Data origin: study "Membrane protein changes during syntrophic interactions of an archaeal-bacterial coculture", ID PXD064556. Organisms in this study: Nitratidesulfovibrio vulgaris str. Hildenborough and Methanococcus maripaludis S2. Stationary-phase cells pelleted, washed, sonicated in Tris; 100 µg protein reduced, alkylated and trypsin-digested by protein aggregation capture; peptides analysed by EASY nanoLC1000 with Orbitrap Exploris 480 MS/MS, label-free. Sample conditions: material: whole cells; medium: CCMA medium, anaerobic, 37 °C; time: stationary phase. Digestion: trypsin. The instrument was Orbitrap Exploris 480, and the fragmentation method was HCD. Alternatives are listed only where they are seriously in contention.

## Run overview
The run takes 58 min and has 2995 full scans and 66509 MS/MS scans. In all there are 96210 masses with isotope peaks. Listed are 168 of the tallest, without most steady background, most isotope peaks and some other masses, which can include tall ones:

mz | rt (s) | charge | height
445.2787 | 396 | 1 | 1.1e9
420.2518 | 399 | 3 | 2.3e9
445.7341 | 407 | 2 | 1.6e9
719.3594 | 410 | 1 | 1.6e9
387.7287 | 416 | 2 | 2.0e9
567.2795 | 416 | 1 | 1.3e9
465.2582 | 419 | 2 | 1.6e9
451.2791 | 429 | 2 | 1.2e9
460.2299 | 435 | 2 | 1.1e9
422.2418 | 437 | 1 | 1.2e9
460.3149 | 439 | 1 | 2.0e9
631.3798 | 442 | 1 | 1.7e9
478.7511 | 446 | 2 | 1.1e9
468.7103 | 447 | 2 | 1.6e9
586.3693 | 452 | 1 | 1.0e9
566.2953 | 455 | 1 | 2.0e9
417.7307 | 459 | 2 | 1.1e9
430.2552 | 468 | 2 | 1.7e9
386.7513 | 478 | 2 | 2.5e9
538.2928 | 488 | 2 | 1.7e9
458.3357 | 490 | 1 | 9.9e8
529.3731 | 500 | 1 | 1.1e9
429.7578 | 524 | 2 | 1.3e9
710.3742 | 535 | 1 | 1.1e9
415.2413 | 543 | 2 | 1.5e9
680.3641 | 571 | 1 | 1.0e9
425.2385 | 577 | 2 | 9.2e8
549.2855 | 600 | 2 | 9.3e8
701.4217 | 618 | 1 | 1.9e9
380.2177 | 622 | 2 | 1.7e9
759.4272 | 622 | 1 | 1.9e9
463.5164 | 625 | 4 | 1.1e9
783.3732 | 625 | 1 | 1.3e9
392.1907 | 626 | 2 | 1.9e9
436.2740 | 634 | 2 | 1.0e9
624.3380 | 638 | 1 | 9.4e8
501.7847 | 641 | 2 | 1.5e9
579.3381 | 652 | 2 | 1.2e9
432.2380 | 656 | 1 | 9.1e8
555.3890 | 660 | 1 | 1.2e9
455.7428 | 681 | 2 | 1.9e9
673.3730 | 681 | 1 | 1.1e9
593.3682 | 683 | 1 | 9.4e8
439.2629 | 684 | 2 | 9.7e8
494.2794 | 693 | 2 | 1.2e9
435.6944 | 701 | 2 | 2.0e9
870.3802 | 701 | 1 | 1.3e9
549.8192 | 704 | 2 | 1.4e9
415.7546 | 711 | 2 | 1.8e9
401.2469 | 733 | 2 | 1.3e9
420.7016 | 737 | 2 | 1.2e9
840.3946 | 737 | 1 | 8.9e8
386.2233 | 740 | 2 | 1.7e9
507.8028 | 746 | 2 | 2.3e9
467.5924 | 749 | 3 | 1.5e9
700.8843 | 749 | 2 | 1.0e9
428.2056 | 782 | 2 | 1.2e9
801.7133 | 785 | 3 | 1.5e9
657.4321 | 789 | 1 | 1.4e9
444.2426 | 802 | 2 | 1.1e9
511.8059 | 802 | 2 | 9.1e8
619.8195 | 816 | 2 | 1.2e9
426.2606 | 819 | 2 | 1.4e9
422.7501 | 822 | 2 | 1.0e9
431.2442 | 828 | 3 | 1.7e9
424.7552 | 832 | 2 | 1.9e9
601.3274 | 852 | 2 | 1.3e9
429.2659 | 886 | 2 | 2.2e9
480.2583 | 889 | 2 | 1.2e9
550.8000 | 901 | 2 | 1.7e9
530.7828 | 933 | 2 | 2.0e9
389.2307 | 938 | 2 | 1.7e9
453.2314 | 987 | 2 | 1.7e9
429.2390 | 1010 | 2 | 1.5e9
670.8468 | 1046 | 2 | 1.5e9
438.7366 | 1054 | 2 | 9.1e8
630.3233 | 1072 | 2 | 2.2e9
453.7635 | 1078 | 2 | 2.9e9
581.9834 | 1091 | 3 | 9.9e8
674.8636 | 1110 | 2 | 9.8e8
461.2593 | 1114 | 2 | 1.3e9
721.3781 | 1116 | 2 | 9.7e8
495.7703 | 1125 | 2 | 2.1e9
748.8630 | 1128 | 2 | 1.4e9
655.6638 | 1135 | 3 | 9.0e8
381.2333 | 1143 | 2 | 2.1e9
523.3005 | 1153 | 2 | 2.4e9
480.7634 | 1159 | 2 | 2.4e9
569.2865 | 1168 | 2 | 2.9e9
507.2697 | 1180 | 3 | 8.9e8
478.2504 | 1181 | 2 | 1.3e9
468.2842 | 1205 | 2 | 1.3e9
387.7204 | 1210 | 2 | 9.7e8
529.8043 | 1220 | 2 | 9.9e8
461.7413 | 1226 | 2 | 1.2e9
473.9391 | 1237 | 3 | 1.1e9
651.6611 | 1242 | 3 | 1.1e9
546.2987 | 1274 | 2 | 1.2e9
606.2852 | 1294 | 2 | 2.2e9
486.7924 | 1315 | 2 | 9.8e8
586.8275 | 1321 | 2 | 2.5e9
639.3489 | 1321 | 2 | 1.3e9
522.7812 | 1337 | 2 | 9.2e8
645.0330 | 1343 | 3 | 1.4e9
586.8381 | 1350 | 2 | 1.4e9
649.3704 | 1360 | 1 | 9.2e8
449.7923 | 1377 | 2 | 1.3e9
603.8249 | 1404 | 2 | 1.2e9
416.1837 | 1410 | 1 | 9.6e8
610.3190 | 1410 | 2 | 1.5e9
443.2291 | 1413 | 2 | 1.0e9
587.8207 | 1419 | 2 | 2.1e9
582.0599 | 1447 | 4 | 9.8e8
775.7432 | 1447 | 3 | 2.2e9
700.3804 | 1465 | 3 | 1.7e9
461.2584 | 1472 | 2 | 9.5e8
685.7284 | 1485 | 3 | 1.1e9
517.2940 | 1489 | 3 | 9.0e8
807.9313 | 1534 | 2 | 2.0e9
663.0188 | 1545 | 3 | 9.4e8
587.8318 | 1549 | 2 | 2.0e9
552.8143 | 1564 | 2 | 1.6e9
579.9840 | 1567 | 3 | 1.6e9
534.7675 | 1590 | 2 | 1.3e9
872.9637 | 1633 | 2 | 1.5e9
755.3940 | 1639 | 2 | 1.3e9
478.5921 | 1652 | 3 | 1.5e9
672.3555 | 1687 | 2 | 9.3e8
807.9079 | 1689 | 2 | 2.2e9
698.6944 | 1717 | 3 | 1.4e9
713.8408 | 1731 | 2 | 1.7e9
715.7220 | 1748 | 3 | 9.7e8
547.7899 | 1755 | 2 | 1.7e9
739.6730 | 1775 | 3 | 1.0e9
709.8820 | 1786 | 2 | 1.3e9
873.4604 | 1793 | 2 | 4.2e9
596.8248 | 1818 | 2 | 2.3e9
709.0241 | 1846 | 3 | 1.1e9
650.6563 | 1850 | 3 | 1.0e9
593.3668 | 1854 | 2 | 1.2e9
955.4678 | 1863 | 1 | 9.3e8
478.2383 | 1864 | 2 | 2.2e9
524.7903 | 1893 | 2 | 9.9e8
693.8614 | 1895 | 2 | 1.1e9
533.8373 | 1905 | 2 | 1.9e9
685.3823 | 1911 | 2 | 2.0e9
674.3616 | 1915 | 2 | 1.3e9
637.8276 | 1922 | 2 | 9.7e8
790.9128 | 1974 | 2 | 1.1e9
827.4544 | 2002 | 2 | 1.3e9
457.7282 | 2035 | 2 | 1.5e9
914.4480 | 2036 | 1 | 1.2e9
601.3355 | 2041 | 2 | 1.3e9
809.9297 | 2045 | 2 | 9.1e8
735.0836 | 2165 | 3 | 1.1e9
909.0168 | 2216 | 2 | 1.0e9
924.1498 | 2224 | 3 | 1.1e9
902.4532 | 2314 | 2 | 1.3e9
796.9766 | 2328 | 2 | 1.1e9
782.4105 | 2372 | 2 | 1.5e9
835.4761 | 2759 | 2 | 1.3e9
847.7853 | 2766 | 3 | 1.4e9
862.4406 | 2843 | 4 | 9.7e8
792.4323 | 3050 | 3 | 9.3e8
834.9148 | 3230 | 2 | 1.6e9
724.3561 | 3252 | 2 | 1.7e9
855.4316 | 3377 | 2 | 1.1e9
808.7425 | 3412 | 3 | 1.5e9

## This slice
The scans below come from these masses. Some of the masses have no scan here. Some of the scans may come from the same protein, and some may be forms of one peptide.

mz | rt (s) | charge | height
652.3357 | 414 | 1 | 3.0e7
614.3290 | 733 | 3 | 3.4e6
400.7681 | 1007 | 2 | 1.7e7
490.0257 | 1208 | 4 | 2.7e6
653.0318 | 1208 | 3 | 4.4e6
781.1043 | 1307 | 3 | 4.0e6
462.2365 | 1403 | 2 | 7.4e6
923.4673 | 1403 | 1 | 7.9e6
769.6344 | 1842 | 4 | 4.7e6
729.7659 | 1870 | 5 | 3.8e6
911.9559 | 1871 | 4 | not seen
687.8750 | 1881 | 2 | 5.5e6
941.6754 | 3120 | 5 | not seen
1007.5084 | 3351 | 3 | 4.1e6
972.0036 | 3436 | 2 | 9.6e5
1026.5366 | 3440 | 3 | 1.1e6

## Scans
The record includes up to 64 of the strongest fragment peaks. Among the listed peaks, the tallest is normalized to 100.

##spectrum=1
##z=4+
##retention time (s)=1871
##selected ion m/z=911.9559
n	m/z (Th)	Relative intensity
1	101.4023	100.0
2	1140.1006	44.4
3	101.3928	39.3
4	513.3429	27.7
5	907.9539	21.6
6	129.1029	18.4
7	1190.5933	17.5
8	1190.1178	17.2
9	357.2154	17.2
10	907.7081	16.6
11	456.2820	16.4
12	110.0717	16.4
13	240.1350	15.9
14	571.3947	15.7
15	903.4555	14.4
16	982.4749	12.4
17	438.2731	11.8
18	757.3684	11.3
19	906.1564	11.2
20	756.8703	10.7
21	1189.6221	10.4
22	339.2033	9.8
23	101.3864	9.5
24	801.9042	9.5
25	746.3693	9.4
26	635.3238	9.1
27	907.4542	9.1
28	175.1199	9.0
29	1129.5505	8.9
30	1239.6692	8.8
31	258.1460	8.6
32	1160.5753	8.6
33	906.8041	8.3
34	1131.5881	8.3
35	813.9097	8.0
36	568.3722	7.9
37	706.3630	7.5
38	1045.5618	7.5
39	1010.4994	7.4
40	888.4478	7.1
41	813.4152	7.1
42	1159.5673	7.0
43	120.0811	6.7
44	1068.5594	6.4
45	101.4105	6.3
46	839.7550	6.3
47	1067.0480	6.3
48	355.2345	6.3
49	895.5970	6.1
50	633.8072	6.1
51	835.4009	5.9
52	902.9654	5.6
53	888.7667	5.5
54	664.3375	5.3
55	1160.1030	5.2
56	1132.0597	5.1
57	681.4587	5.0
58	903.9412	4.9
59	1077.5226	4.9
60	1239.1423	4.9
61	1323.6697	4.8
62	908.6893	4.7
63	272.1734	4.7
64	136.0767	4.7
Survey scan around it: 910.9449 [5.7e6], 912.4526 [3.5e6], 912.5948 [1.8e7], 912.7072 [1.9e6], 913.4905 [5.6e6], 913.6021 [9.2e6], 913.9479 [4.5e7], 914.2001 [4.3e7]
Suggested sequence: EVADRIIFMDHGQILEQGTPQHFFEAPEHPR (good)
From: Amino acid ABC transporter, ATP-binding protein (DVU_1236, Q72CP7, Nitratidesulfovibrio vulgaris)
Peak labels:
907.95 prec-NH3++++ M+1
1190.59 b10
1190.12 b21++
907.71 prec-NH3++++
110.07 Imm-H
982.47 y8
757.37 b13++ M+1
756.87 b13++
746.37 y12++
635.32 y5
907.45 prec-H2O++++
175.12 y1
1129.55 y9
813.91 b14++ M+1
706.36 y6
1010.50 y17++
888.45 b23+++
813.42 b14++
1159.57 y20++
120.08 Imm-F
1067.05 y18++
355.23 int(QIL)
633.81 y10++
835.40 y7
664.34 b11++
1077.52 b19++
1323.67 b23-NH3++
272.17 y2

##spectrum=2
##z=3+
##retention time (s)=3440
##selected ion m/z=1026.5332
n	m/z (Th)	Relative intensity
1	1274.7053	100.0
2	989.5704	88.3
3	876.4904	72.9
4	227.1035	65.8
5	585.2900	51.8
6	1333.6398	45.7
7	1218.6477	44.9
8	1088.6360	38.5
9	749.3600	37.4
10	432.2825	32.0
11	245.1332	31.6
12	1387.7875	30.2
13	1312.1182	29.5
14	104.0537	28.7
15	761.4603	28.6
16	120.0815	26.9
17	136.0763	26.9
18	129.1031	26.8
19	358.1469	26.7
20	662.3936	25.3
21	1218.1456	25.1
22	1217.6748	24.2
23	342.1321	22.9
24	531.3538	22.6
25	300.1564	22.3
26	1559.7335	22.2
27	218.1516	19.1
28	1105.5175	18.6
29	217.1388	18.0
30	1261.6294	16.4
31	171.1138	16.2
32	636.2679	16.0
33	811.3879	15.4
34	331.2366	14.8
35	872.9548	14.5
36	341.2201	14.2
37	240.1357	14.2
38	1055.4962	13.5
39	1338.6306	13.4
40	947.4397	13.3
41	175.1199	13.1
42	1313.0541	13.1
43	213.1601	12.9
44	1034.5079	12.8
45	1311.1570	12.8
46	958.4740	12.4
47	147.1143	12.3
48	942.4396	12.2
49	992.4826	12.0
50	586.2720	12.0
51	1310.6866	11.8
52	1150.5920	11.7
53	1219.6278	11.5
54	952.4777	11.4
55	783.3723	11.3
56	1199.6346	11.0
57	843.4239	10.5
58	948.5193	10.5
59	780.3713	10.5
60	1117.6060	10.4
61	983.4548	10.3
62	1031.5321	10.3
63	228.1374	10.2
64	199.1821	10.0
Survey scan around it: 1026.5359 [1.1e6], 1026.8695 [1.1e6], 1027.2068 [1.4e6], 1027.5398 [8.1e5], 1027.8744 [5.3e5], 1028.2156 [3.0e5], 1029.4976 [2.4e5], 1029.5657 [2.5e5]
Suggested sequence: IMLFDEPTSALDPEMIGEVLDVMVTLAK (firm)
From: Amino acid ABC transporter, ATP-binding protein (DVU_1236, Q72CP7, Nitratidesulfovibrio vulgaris)
Peak labels:
1274.71 y12
989.57 y9
876.49 y8
227.10 int(EP)
585.29 int(PTSALD)
1333.64 b12
1088.64 y10
749.36 b6
432.28 y4
245.13 b2
1387.79 y13
104.05 Imm-M
761.46 y7
120.08 Imm-F
129.10 y1-H2O
358.15 int(PEM)
662.39 y6
1217.67 y11
342.13 int(DEP)
531.35 y5
300.16 int(ALD)
1559.73 b14
218.15 y2
1105.52 b10
217.14 a2
171.11 int(IG)
331.24 y3
872.95 y16++
947.44 b8
213.16 int(VL)
147.11 y1

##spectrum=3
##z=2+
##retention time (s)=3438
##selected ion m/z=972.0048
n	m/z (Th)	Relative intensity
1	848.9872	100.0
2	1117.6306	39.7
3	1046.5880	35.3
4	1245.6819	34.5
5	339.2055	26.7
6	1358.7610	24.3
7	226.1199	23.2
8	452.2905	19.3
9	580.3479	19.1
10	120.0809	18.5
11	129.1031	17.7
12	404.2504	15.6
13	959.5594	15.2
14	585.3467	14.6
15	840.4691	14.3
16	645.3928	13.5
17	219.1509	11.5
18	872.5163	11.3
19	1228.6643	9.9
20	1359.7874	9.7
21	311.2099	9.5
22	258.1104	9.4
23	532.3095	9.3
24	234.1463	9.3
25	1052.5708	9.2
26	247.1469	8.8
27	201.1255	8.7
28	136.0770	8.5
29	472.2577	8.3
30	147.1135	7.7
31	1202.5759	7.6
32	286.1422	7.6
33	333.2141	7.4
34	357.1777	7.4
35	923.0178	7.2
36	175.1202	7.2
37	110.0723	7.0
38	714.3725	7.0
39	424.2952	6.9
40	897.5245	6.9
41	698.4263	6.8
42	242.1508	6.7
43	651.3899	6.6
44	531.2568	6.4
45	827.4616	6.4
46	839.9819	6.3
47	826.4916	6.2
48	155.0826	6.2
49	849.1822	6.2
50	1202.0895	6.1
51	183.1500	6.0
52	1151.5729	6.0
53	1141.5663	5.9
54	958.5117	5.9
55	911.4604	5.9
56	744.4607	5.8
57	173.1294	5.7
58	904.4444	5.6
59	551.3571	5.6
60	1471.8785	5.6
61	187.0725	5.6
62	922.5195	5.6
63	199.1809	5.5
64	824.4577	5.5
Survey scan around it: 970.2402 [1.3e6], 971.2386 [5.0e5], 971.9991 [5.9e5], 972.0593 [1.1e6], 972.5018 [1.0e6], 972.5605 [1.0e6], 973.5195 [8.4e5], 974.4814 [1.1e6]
Suggested sequence: unknown
A peptide near this m/z would explain some peaks: VFPGALLQASSGAVLQAVSK, 2+, precursor 972.06. Ions: y1 147.11, y2 234.15, y3 333.21, y4 404.25, b5 472.26, y5 532.31, y6 645.39, b7 698.43, y7 744.46, y9 872.52, b9 897.52, y11 1046.59, y13 1245.68, y14 1358.76

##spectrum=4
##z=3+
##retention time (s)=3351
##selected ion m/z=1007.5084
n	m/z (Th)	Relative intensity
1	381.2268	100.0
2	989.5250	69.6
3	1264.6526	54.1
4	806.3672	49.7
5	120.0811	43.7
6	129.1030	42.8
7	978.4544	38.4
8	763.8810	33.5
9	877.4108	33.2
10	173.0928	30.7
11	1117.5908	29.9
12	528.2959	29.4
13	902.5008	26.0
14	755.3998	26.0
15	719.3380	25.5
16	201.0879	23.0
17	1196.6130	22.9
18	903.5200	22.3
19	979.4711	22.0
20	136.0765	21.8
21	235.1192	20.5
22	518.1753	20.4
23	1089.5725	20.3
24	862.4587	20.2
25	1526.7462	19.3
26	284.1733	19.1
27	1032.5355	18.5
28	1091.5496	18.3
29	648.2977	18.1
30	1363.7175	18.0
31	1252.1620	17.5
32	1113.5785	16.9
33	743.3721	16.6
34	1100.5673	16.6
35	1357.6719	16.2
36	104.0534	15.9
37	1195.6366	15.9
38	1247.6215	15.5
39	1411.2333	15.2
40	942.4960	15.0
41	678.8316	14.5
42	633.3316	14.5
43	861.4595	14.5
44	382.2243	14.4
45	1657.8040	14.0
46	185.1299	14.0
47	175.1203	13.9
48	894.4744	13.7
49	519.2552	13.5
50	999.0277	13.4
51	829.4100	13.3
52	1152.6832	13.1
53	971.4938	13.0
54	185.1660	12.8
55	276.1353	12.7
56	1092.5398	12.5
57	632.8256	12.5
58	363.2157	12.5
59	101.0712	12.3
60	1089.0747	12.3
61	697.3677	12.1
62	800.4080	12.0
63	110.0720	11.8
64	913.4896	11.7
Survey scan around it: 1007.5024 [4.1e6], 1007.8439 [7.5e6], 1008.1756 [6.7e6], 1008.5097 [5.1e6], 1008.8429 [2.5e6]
Suggested sequence: AEDSDINVIRQDLGMVFQSFNLFPHK (firm)
From: Amino acid ABC transporter, ATP-binding protein (DVU_1236, Q72CP7, Nitratidesulfovibrio vulgaris)
Peak labels:
381.23 y3
989.53 y8
1264.65 y10
120.08 Imm-F
129.10 y1-H2O
763.88 b14++
173.09 a2
1117.59 y9
528.30 y4
902.50 y7
201.09 b2
235.12 int(PH)
518.18 b5
1089.57 y18++ M+1
1526.75 b14
284.17 y2
1032.54 y17++
1363.72 y11
1252.16 y21++
1113.58 b10
1100.57 y9-NH3
104.05 Imm-M
1195.64 y20++
1247.62 y10-NH3
678.83 b12++
633.33 y10++ M+1
1657.80 b15
829.41 b15++
276.14 int(FQ)
632.83 y10++
363.22 y3-H2O
101.07 Imm-Q
1089.07 y18++
110.07 Imm-H

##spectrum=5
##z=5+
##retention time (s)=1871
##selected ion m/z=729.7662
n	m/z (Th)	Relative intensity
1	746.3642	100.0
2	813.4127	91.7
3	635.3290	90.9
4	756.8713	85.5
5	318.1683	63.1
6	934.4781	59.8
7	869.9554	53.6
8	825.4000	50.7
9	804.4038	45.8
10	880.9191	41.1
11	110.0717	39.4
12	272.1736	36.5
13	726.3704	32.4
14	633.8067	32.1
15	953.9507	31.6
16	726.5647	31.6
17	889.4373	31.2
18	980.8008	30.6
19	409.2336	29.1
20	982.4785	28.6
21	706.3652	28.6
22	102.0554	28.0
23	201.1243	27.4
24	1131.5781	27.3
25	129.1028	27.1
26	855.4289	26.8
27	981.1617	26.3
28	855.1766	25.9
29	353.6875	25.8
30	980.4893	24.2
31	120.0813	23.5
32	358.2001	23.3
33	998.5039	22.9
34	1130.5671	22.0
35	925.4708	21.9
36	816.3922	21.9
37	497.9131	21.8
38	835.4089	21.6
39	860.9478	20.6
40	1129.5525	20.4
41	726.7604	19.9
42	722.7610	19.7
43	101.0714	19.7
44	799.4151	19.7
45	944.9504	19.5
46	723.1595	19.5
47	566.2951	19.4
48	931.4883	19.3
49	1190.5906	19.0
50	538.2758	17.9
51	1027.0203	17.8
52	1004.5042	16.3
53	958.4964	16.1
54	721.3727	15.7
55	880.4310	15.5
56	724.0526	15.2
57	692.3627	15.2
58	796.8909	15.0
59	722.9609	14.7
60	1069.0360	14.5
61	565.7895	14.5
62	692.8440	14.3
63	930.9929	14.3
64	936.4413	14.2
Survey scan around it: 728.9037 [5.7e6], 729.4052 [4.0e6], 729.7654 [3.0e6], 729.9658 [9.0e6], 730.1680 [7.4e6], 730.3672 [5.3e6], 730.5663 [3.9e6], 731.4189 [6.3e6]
Same neutral mass as scan 1, in a different charge state and at about the same time. Shared peaks include scan 1's y2, y5, y6, y7, y8, y9, y10++ and y12++.
Suggested sequence: EVADRIIFMDHGQILEQGTPQHFFEAPEHPR (firm)
From: Amino acid ABC transporter, ATP-binding protein (DVU_1236, Q72CP7, Nitratidesulfovibrio vulgaris)
Peak labels:
746.36 y12++
813.41 b14++
635.33 y5
756.87 b13++
318.17 y5++
934.48 b16++
869.96 b15++
825.40 y14++
804.40 b14-H2O++
880.92 y15-NH3++
110.07 Imm-H
272.17 y2
633.81 y10++
953.95 y16++
889.44 y15++
409.23 y3
982.48 y8
706.37 y6
102.06 a1
201.12 a2
353.69 y6++
980.49 b25+++
120.08 Imm-F
998.50 b17++
925.47 b16-H2O++
816.39 y14-H2O++
497.91 y12+++
835.41 y7
860.95 b15-H2O++
1129.55 y9
101.07 Imm-Q
944.95 y16-H2O++
1190.59 b10
538.28 y4
1027.02 b18++
880.43 y15-H2O++
796.89 y13++
1069.04 b19-NH3++
692.84 b12++

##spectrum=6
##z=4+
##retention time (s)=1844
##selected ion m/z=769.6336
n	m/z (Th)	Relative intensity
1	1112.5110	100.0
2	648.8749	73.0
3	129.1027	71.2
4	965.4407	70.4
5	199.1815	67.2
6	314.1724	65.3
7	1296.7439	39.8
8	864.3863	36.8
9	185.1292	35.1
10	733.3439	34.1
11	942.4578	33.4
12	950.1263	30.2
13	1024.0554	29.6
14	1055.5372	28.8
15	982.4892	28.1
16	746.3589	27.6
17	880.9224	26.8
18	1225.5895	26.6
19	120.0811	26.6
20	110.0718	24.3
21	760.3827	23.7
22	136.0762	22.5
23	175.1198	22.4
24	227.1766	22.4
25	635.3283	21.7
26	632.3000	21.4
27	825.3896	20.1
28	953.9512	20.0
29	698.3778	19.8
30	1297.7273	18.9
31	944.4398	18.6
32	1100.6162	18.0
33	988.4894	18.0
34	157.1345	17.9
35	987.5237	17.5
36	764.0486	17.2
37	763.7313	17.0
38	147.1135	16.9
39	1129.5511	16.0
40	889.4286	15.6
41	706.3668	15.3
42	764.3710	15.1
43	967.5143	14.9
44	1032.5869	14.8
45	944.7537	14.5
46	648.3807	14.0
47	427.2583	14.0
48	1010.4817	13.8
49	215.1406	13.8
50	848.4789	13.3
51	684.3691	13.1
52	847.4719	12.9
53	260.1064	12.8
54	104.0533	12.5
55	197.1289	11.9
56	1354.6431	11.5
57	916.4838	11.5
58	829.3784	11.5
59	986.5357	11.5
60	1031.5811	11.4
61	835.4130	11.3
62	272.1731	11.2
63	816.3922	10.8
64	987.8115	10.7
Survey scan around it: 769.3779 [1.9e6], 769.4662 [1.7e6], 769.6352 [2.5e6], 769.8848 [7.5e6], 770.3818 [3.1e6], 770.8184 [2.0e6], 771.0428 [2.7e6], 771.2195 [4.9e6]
Suggested sequence: IIFMDHGQILEQGTPQHFFEAPEHPR via the M+1 peak (firm)
From: Amino acid ABC transporter, ATP-binding protein (DVU_1236, Q72CP7, Nitratidesulfovibrio vulgaris)
Peak labels:
1112.51 y9-NH3
965.44 y8-NH3
199.18 a2
942.46 b8
950.13 y24+++
1055.54 b9
982.49 y8
746.36 y12++
880.92 y15-NH3++
120.08 Imm-F
110.07 Imm-H
175.12 y1
227.18 b2
635.33 y5
825.39 y14++
953.95 y16++
1129.55 y9
889.43 y15++
706.37 y6
1010.48 y17++
104.05 Imm-M
835.41 y7
272.17 y2
816.39 y14-H2O++
987.81 y25+++

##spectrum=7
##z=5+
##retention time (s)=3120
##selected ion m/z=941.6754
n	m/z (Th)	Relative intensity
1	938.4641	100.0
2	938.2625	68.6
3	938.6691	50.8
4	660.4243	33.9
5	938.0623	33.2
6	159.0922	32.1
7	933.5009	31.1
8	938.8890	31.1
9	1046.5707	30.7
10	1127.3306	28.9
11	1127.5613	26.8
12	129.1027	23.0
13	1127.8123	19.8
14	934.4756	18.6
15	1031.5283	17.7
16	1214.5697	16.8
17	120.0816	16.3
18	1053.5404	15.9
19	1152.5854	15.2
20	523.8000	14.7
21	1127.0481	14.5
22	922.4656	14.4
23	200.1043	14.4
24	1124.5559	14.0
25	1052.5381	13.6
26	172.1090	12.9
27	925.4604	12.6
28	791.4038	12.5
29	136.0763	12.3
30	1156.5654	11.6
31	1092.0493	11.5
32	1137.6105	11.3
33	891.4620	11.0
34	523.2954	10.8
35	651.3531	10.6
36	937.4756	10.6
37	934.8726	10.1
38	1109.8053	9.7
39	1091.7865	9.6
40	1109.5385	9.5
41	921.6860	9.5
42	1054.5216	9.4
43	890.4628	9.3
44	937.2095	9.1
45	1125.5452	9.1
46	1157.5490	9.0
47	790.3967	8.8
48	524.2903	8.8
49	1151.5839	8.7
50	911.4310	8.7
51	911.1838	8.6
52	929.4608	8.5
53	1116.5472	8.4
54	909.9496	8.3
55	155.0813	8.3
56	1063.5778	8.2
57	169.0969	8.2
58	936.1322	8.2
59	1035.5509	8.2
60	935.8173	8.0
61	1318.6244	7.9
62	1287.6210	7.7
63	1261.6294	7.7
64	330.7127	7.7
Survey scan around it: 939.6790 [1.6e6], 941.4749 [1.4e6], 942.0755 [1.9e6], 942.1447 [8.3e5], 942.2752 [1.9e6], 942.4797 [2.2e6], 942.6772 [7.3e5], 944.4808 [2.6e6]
Suggested sequence: no confident match

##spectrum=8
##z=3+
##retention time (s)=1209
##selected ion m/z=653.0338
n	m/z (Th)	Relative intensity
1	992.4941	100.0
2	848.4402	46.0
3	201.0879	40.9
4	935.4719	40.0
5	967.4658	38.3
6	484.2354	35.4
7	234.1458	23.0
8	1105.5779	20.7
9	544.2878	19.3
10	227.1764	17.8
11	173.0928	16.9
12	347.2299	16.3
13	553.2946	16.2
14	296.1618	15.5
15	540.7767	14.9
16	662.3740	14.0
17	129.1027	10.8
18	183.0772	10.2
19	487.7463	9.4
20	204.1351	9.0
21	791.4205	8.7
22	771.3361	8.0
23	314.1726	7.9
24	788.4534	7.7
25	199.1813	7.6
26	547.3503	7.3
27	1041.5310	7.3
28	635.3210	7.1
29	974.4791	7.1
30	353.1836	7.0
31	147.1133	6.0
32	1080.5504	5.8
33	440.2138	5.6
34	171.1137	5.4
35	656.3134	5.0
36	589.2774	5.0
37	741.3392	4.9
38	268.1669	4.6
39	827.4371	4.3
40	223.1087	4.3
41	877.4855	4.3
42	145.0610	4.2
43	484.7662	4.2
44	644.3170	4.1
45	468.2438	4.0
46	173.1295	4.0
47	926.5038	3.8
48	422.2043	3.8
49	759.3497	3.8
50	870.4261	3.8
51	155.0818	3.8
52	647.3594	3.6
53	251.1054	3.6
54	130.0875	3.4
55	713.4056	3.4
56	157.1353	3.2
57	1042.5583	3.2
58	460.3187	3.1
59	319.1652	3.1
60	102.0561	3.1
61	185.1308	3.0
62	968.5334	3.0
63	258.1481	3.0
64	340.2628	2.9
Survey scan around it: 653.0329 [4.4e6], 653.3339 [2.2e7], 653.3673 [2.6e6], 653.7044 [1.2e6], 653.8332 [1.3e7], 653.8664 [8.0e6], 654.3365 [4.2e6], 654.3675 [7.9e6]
Suggested sequence: SINRLENVDKGSIIVDGK (good)
From: Amino acid ABC transporter, ATP-binding protein (DVU_1236, Q72CP7, Nitratidesulfovibrio vulgaris)
Peak labels:
129.10 y1-H2O
204.14 y2
788.45 y8
1041.53 b9
147.11 y1
827.44 b7
877.49 b16++
173.13 a2
926.50 b8
647.36 prec-NH3+++
130.09 y1-NH3
713.41 b6
319.17 y3
102.06 Imm-E
Further peaks fit a co-eluting peptide: EALGSGEDSIISK, 2+, precursor 653.33. Ions: b2 201.09, y2 234.15, b3 314.17, y3 347.23, y5 547.35, y6 662.37, y7 791.42, y8 848.44, y9 935.47, y10 992.49, y11 1105.58

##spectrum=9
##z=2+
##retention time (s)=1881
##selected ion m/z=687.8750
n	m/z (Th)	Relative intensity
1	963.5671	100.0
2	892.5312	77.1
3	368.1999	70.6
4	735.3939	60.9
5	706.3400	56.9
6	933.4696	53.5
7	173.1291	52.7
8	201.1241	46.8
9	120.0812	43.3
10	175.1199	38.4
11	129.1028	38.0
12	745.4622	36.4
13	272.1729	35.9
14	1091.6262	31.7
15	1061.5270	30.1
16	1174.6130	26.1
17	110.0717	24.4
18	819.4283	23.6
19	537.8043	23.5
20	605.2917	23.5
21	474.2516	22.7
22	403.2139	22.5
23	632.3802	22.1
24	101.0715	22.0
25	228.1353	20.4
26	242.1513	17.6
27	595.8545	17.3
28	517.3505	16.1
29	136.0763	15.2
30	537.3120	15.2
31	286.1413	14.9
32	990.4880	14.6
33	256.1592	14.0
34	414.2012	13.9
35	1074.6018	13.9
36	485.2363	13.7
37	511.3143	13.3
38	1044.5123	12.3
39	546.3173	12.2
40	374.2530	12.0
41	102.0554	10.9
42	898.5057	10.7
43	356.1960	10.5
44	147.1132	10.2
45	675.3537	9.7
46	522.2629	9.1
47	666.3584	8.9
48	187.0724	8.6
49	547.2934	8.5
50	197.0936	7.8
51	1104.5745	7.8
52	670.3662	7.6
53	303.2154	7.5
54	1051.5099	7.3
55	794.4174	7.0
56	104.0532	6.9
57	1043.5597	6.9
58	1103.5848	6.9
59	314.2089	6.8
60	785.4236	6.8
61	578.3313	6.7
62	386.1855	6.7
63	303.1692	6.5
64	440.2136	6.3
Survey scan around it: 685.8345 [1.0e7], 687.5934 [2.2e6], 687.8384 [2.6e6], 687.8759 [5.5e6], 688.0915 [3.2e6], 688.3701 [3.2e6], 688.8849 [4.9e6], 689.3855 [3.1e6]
Suggested sequence: TVLQNLTMAPMR (good)
From: Amino acid ABC transporter, ATP-binding protein (DVU_1236, Q72CP7, Nitratidesulfovibrio vulgaris)
Peak labels:
706.34 y6
933.47 y8
173.13 a2
201.12 b2
175.12 y1
1061.53 y9
1174.61 y10
819.43 y7
605.29 y5
474.25 y4
403.21 y3
101.07 Imm-Q
356.20 int(LQN)
522.26 y9-H2O++
104.05 Imm-M
314.21 b3
386.19 y3-NH3

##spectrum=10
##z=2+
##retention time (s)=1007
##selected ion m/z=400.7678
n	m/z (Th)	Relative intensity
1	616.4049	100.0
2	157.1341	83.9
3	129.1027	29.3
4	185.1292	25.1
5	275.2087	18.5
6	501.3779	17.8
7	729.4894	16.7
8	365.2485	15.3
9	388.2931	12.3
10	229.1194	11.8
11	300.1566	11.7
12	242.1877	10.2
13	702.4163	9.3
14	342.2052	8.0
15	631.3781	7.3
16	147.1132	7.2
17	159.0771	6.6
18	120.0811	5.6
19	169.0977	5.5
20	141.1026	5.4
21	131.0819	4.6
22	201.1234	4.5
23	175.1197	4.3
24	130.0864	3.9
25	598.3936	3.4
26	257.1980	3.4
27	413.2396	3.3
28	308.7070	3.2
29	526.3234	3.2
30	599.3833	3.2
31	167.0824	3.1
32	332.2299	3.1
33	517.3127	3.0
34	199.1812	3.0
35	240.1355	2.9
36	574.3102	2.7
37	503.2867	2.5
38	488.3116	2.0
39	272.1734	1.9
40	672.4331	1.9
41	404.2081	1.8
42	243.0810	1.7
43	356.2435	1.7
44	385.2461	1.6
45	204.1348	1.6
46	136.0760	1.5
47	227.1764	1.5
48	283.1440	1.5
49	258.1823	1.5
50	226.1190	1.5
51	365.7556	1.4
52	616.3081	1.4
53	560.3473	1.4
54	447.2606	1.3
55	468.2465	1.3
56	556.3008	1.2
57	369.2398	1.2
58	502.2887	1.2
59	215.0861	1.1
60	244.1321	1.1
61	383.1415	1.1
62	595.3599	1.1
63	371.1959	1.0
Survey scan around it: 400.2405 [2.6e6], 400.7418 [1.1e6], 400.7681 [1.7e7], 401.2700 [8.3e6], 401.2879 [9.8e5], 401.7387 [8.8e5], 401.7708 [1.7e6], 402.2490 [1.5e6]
Suggested sequence: ALDLLKK (firm)
From: Amino acid ABC transporter, ATP-binding protein (DVU_1236, Q72CP7, Nitratidesulfovibrio vulgaris)
Peak labels:
616.40 y5
157.13 a2
129.10 y1-H2O
185.13 b2
275.21 y2
501.38 y4
729.49 y6
365.25 y6++
388.29 y3
229.12 int(LD)
300.16 b3
242.19 int(LK)
342.21 int(LDL)
147.11 y1
201.12 int(LD-CO)
130.09 y1-NH3
598.39 y5-H2O
257.20 y2-H2O
413.24 b4
308.71 y5++
526.32 b5
599.38 y5-NH3
199.18 int(LL-CO)
356.24 y6-H2O++
385.25 a4
227.18 int(LL)
258.18 y2-NH3

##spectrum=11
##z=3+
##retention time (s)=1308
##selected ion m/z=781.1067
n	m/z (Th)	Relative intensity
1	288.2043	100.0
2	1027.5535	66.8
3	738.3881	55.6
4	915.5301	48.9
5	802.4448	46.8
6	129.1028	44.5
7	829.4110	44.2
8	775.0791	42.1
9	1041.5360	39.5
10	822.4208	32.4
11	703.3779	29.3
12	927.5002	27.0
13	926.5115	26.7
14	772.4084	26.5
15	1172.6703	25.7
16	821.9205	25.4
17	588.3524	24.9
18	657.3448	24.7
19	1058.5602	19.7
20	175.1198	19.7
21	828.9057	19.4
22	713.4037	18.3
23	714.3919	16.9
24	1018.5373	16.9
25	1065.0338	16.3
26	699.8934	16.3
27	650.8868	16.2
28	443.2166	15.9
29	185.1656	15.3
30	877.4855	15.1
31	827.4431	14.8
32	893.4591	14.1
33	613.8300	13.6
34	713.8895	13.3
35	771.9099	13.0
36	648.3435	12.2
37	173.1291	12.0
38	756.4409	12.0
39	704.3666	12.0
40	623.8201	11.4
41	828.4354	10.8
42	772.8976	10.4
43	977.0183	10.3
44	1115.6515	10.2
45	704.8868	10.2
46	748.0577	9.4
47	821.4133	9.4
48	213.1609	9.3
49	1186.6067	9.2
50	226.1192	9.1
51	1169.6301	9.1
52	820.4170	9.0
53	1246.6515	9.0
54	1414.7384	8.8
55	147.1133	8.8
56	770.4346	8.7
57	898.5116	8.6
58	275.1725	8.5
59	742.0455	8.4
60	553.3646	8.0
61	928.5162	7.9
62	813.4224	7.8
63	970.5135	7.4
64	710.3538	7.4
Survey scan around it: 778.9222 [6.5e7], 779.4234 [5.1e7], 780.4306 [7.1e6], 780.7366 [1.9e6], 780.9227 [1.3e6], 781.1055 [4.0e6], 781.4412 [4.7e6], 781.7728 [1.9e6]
Against scan 8, the neutral mass is about 384.22 Da heavier. Recurring here: that scan's b6, b7, b8, b9 and b16++. Moved by the same mass: scan 8's y2 to 588.35 (y5 here), y3 to 703.38 (y6 here), y8 to 1172.67 (y11 here).
Suggested sequence: SINRLENVDKGSIIVDGKDIR (firm)
From: Amino acid ABC transporter, ATP-binding protein (DVU_1236, Q72CP7, Nitratidesulfovibrio vulgaris)
Peak labels:
288.20 y2
1027.55 b19++
915.53 y8
802.44 y7
1041.54 b9
703.38 y6
927.50 y17-NH3++
926.51 b8
1172.67 y11
588.35 y5
657.34 b12++
175.12 y1
713.40 b6
714.39 b13++ M+1
1018.54 b19-H2O++
699.89 y13-NH3++
650.89 y12++
185.17 int(IV-CO)
877.49 b16++
827.44 b7
613.83 b11++
713.89 b13++
648.34 b12-H2O++
173.13 a2
1115.65 y10
704.89 b13-H2O++
213.16 int(IV)
1169.63 b10
770.43 b14++
898.51 y8-NH3

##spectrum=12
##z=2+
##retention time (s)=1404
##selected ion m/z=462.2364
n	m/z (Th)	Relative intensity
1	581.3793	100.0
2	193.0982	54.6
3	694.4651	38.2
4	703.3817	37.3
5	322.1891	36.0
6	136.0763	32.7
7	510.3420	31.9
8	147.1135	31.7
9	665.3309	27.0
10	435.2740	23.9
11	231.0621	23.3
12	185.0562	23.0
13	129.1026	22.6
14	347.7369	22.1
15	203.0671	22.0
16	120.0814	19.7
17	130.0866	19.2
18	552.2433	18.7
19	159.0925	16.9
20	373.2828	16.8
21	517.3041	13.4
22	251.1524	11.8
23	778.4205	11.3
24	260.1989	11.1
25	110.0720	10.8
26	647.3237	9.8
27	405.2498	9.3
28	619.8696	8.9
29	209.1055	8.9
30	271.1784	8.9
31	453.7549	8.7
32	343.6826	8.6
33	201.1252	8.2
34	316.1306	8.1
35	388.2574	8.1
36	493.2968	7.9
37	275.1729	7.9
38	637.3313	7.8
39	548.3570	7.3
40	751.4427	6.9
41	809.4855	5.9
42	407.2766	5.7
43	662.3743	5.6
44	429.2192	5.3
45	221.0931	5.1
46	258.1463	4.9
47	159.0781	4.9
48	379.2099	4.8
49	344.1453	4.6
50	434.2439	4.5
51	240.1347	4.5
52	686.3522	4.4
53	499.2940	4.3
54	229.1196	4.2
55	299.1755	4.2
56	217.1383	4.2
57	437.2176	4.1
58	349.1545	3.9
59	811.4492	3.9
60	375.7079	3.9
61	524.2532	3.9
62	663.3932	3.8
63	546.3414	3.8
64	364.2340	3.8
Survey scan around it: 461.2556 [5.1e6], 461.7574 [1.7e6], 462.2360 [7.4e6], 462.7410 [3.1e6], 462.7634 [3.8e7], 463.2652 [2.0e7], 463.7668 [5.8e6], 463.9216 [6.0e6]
Suggested sequence: GYWEIQK (firm)
From: Isopentenyl phosphate kinase (MMP1645, Q6LWR2, Methanococcus maripaludis)
Peak labels:
193.10 a2
703.38 y5
136.08 Imm-Y
147.11 y1
129.10 y1-H2O
130.09 y1-NH3
159.09 Imm-W
517.30 y4
343.68 y5-NH3++
388.26 y3
275.17 y2
221.09 b2
258.15 y2-NH3
686.35 y5-NH3
499.29 y4-H2O
Further peaks fit a co-eluting peptide: DDIAHLLK, 2+, precursor 462.77. Ions: b2 231.06, y2 260.20, b3 344.15, y3 373.28, y4 510.34, b5 552.24, y5 581.38, b6 665.33, y6 694.47

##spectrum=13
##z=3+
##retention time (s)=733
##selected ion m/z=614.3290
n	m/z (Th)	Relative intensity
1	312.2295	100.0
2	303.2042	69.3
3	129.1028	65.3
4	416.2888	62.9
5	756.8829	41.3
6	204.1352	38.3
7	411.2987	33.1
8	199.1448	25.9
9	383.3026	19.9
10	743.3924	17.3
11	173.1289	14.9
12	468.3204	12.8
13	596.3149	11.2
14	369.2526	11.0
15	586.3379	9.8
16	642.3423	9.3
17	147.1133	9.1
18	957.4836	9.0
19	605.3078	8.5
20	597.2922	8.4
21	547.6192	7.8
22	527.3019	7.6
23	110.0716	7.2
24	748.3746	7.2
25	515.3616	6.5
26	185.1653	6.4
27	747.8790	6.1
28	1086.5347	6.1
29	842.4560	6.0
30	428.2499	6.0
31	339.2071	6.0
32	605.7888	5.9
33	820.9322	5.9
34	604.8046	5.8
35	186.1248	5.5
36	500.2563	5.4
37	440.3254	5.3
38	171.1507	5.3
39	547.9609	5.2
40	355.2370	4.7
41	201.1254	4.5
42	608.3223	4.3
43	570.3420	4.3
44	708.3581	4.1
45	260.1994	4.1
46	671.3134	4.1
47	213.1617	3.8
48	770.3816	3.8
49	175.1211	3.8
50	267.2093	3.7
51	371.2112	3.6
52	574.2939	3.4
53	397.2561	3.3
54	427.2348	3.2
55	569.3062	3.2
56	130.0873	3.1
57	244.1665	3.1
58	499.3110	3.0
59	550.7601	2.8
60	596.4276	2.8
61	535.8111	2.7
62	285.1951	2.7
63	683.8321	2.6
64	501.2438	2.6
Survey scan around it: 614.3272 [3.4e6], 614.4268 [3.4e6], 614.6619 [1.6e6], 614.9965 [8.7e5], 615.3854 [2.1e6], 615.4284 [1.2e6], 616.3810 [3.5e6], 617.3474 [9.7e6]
Suggested sequence: SLKPSNKEDVTGGMHLK (firm)
From: Isopentenyl phosphate kinase (MMP1645, Q6LWR2, Methanococcus maripaludis)
Peak labels:
129.10 y1-H2O
756.88 y14++
743.39 y7
173.13 a2
642.34 y6
147.11 y1
957.48 y9
547.62 y15+++
110.07 Imm-H
748.37 y14-NH3++
747.88 y14-H2O++
1086.53 y10
842.46 y8
820.93 y15++
500.26 b9++
201.13 b2
608.32 prec-H2O+++
708.36 y13++
260.20 y2
397.26 y3
427.23 int(KPSN)
130.09 y1-NH3

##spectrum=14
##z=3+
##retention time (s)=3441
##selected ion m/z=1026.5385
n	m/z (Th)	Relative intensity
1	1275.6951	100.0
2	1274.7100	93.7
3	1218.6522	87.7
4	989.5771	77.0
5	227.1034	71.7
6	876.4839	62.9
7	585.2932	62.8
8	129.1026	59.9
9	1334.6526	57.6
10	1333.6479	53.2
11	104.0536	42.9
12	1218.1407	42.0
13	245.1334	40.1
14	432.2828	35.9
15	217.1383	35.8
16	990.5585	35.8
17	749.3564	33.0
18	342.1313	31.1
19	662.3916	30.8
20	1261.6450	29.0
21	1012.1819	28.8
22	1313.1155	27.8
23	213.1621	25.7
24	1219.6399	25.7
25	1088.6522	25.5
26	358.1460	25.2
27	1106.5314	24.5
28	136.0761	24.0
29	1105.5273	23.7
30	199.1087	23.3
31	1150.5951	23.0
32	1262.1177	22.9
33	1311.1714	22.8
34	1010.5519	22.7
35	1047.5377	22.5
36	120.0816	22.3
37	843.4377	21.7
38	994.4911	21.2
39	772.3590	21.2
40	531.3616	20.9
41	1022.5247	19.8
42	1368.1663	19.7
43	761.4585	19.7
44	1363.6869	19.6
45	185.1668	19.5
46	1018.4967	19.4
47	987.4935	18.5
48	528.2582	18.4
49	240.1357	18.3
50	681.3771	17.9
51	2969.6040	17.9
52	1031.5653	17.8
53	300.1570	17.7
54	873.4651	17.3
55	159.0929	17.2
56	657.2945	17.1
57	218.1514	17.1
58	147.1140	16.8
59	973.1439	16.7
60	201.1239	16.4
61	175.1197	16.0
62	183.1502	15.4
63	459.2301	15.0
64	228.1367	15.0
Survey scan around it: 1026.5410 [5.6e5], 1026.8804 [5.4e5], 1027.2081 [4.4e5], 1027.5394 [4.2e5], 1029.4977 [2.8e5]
The same precursor as scan 2 and at about the same time. Shared peaks include that scan's y2, y4, y6, y7, y8, y9, y10 and y12.
Suggested sequence: IMLFDEPTSALDPEMIGEVLDVMVTLAK (good)
From: Amino acid ABC transporter, ATP-binding protein (DVU_1236, Q72CP7, Nitratidesulfovibrio vulgaris)
Peak labels:
1274.71 y12
989.58 y9
876.48 y8
585.29 int(PTSALD)
129.10 y1-H2O
1334.65 b12 M+1
1333.65 b12
104.05 Imm-M
245.13 b2
432.28 y4
217.14 a2
749.36 b6
342.13 int(DEP)
662.39 y6
1088.65 y10
358.15 int(PEM)
1106.53 b10 M+1
1105.53 b10
120.08 Imm-F
761.46 y7
300.16 int(ALD)
657.29 int(PEMIGE)
218.15 y2
147.11 y1
201.12 y2-NH3
459.23 int(LDVM)

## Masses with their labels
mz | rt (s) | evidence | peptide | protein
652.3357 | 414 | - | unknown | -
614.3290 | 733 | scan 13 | SLKPSNKEDVTGGMHLK | Isopentenyl phosphate kinase (Q6LWR2)
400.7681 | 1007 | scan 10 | ALDLLKK | Amino acid ABC transporter, ATP-binding protein (Q72CP7)
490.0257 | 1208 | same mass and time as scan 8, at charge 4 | SINRLENVDKGSIIVDGK | Amino acid ABC transporter, ATP-binding protein (Q72CP7)
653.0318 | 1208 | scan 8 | SINRLENVDKGSIIVDGK | Amino acid ABC transporter, ATP-binding protein (Q72CP7)
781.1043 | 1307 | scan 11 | SINRLENVDKGSIIVDGKDIR | Amino acid ABC transporter, ATP-binding protein (Q72CP7)
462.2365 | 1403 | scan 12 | GYWEIQK | Isopentenyl phosphate kinase (Q6LWR2)
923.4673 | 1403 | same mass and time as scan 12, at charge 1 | GYWEIQK | Isopentenyl phosphate kinase (Q6LWR2)
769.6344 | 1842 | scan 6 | IIFMDHGQILEQGTPQHFFEAPEHPR via the M+1 peak | Amino acid ABC transporter, ATP-binding protein (Q72CP7)
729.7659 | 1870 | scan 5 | EVADRIIFMDHGQILEQGTPQHFFEAPEHPR | Amino acid ABC transporter, ATP-binding protein (Q72CP7)
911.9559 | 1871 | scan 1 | EVADRIIFMDHGQILEQGTPQHFFEAPEHPR | Amino acid ABC transporter, ATP-binding protein (Q72CP7)
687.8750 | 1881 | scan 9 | TVLQNLTMAPMR | Amino acid ABC transporter, ATP-binding protein (Q72CP7)
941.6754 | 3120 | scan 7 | unknown | -
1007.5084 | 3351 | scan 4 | AEDSDINVIRQDLGMVFQSFNLFPHK | Amino acid ABC transporter, ATP-binding protein (Q72CP7)
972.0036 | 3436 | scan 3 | unknown | -
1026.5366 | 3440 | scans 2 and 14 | IMLFDEPTSALDPEMIGEVLDVMVTLAK | Amino acid ABC transporter, ATP-binding protein (Q72CP7)

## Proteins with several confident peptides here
- Scans 1, 2, 4, 5, 6, 8, 9, 10, 11 and 14: 8 peptides of Amino acid ABC transporter, ATP-binding protein (DVU_1236, Q72CP7, Nitratidesulfovibrio vulgaris). These scans cover residues 53-111, 124-130, 164-191 and 208-238 of its 247 residues.
- Scans 12 and 13: 2 peptides of Isopentenyl phosphate kinase (MMP1645, Q6LWR2, Methanococcus maripaludis). These scans cover residues 78-84 and 205-221 of its 257 residues.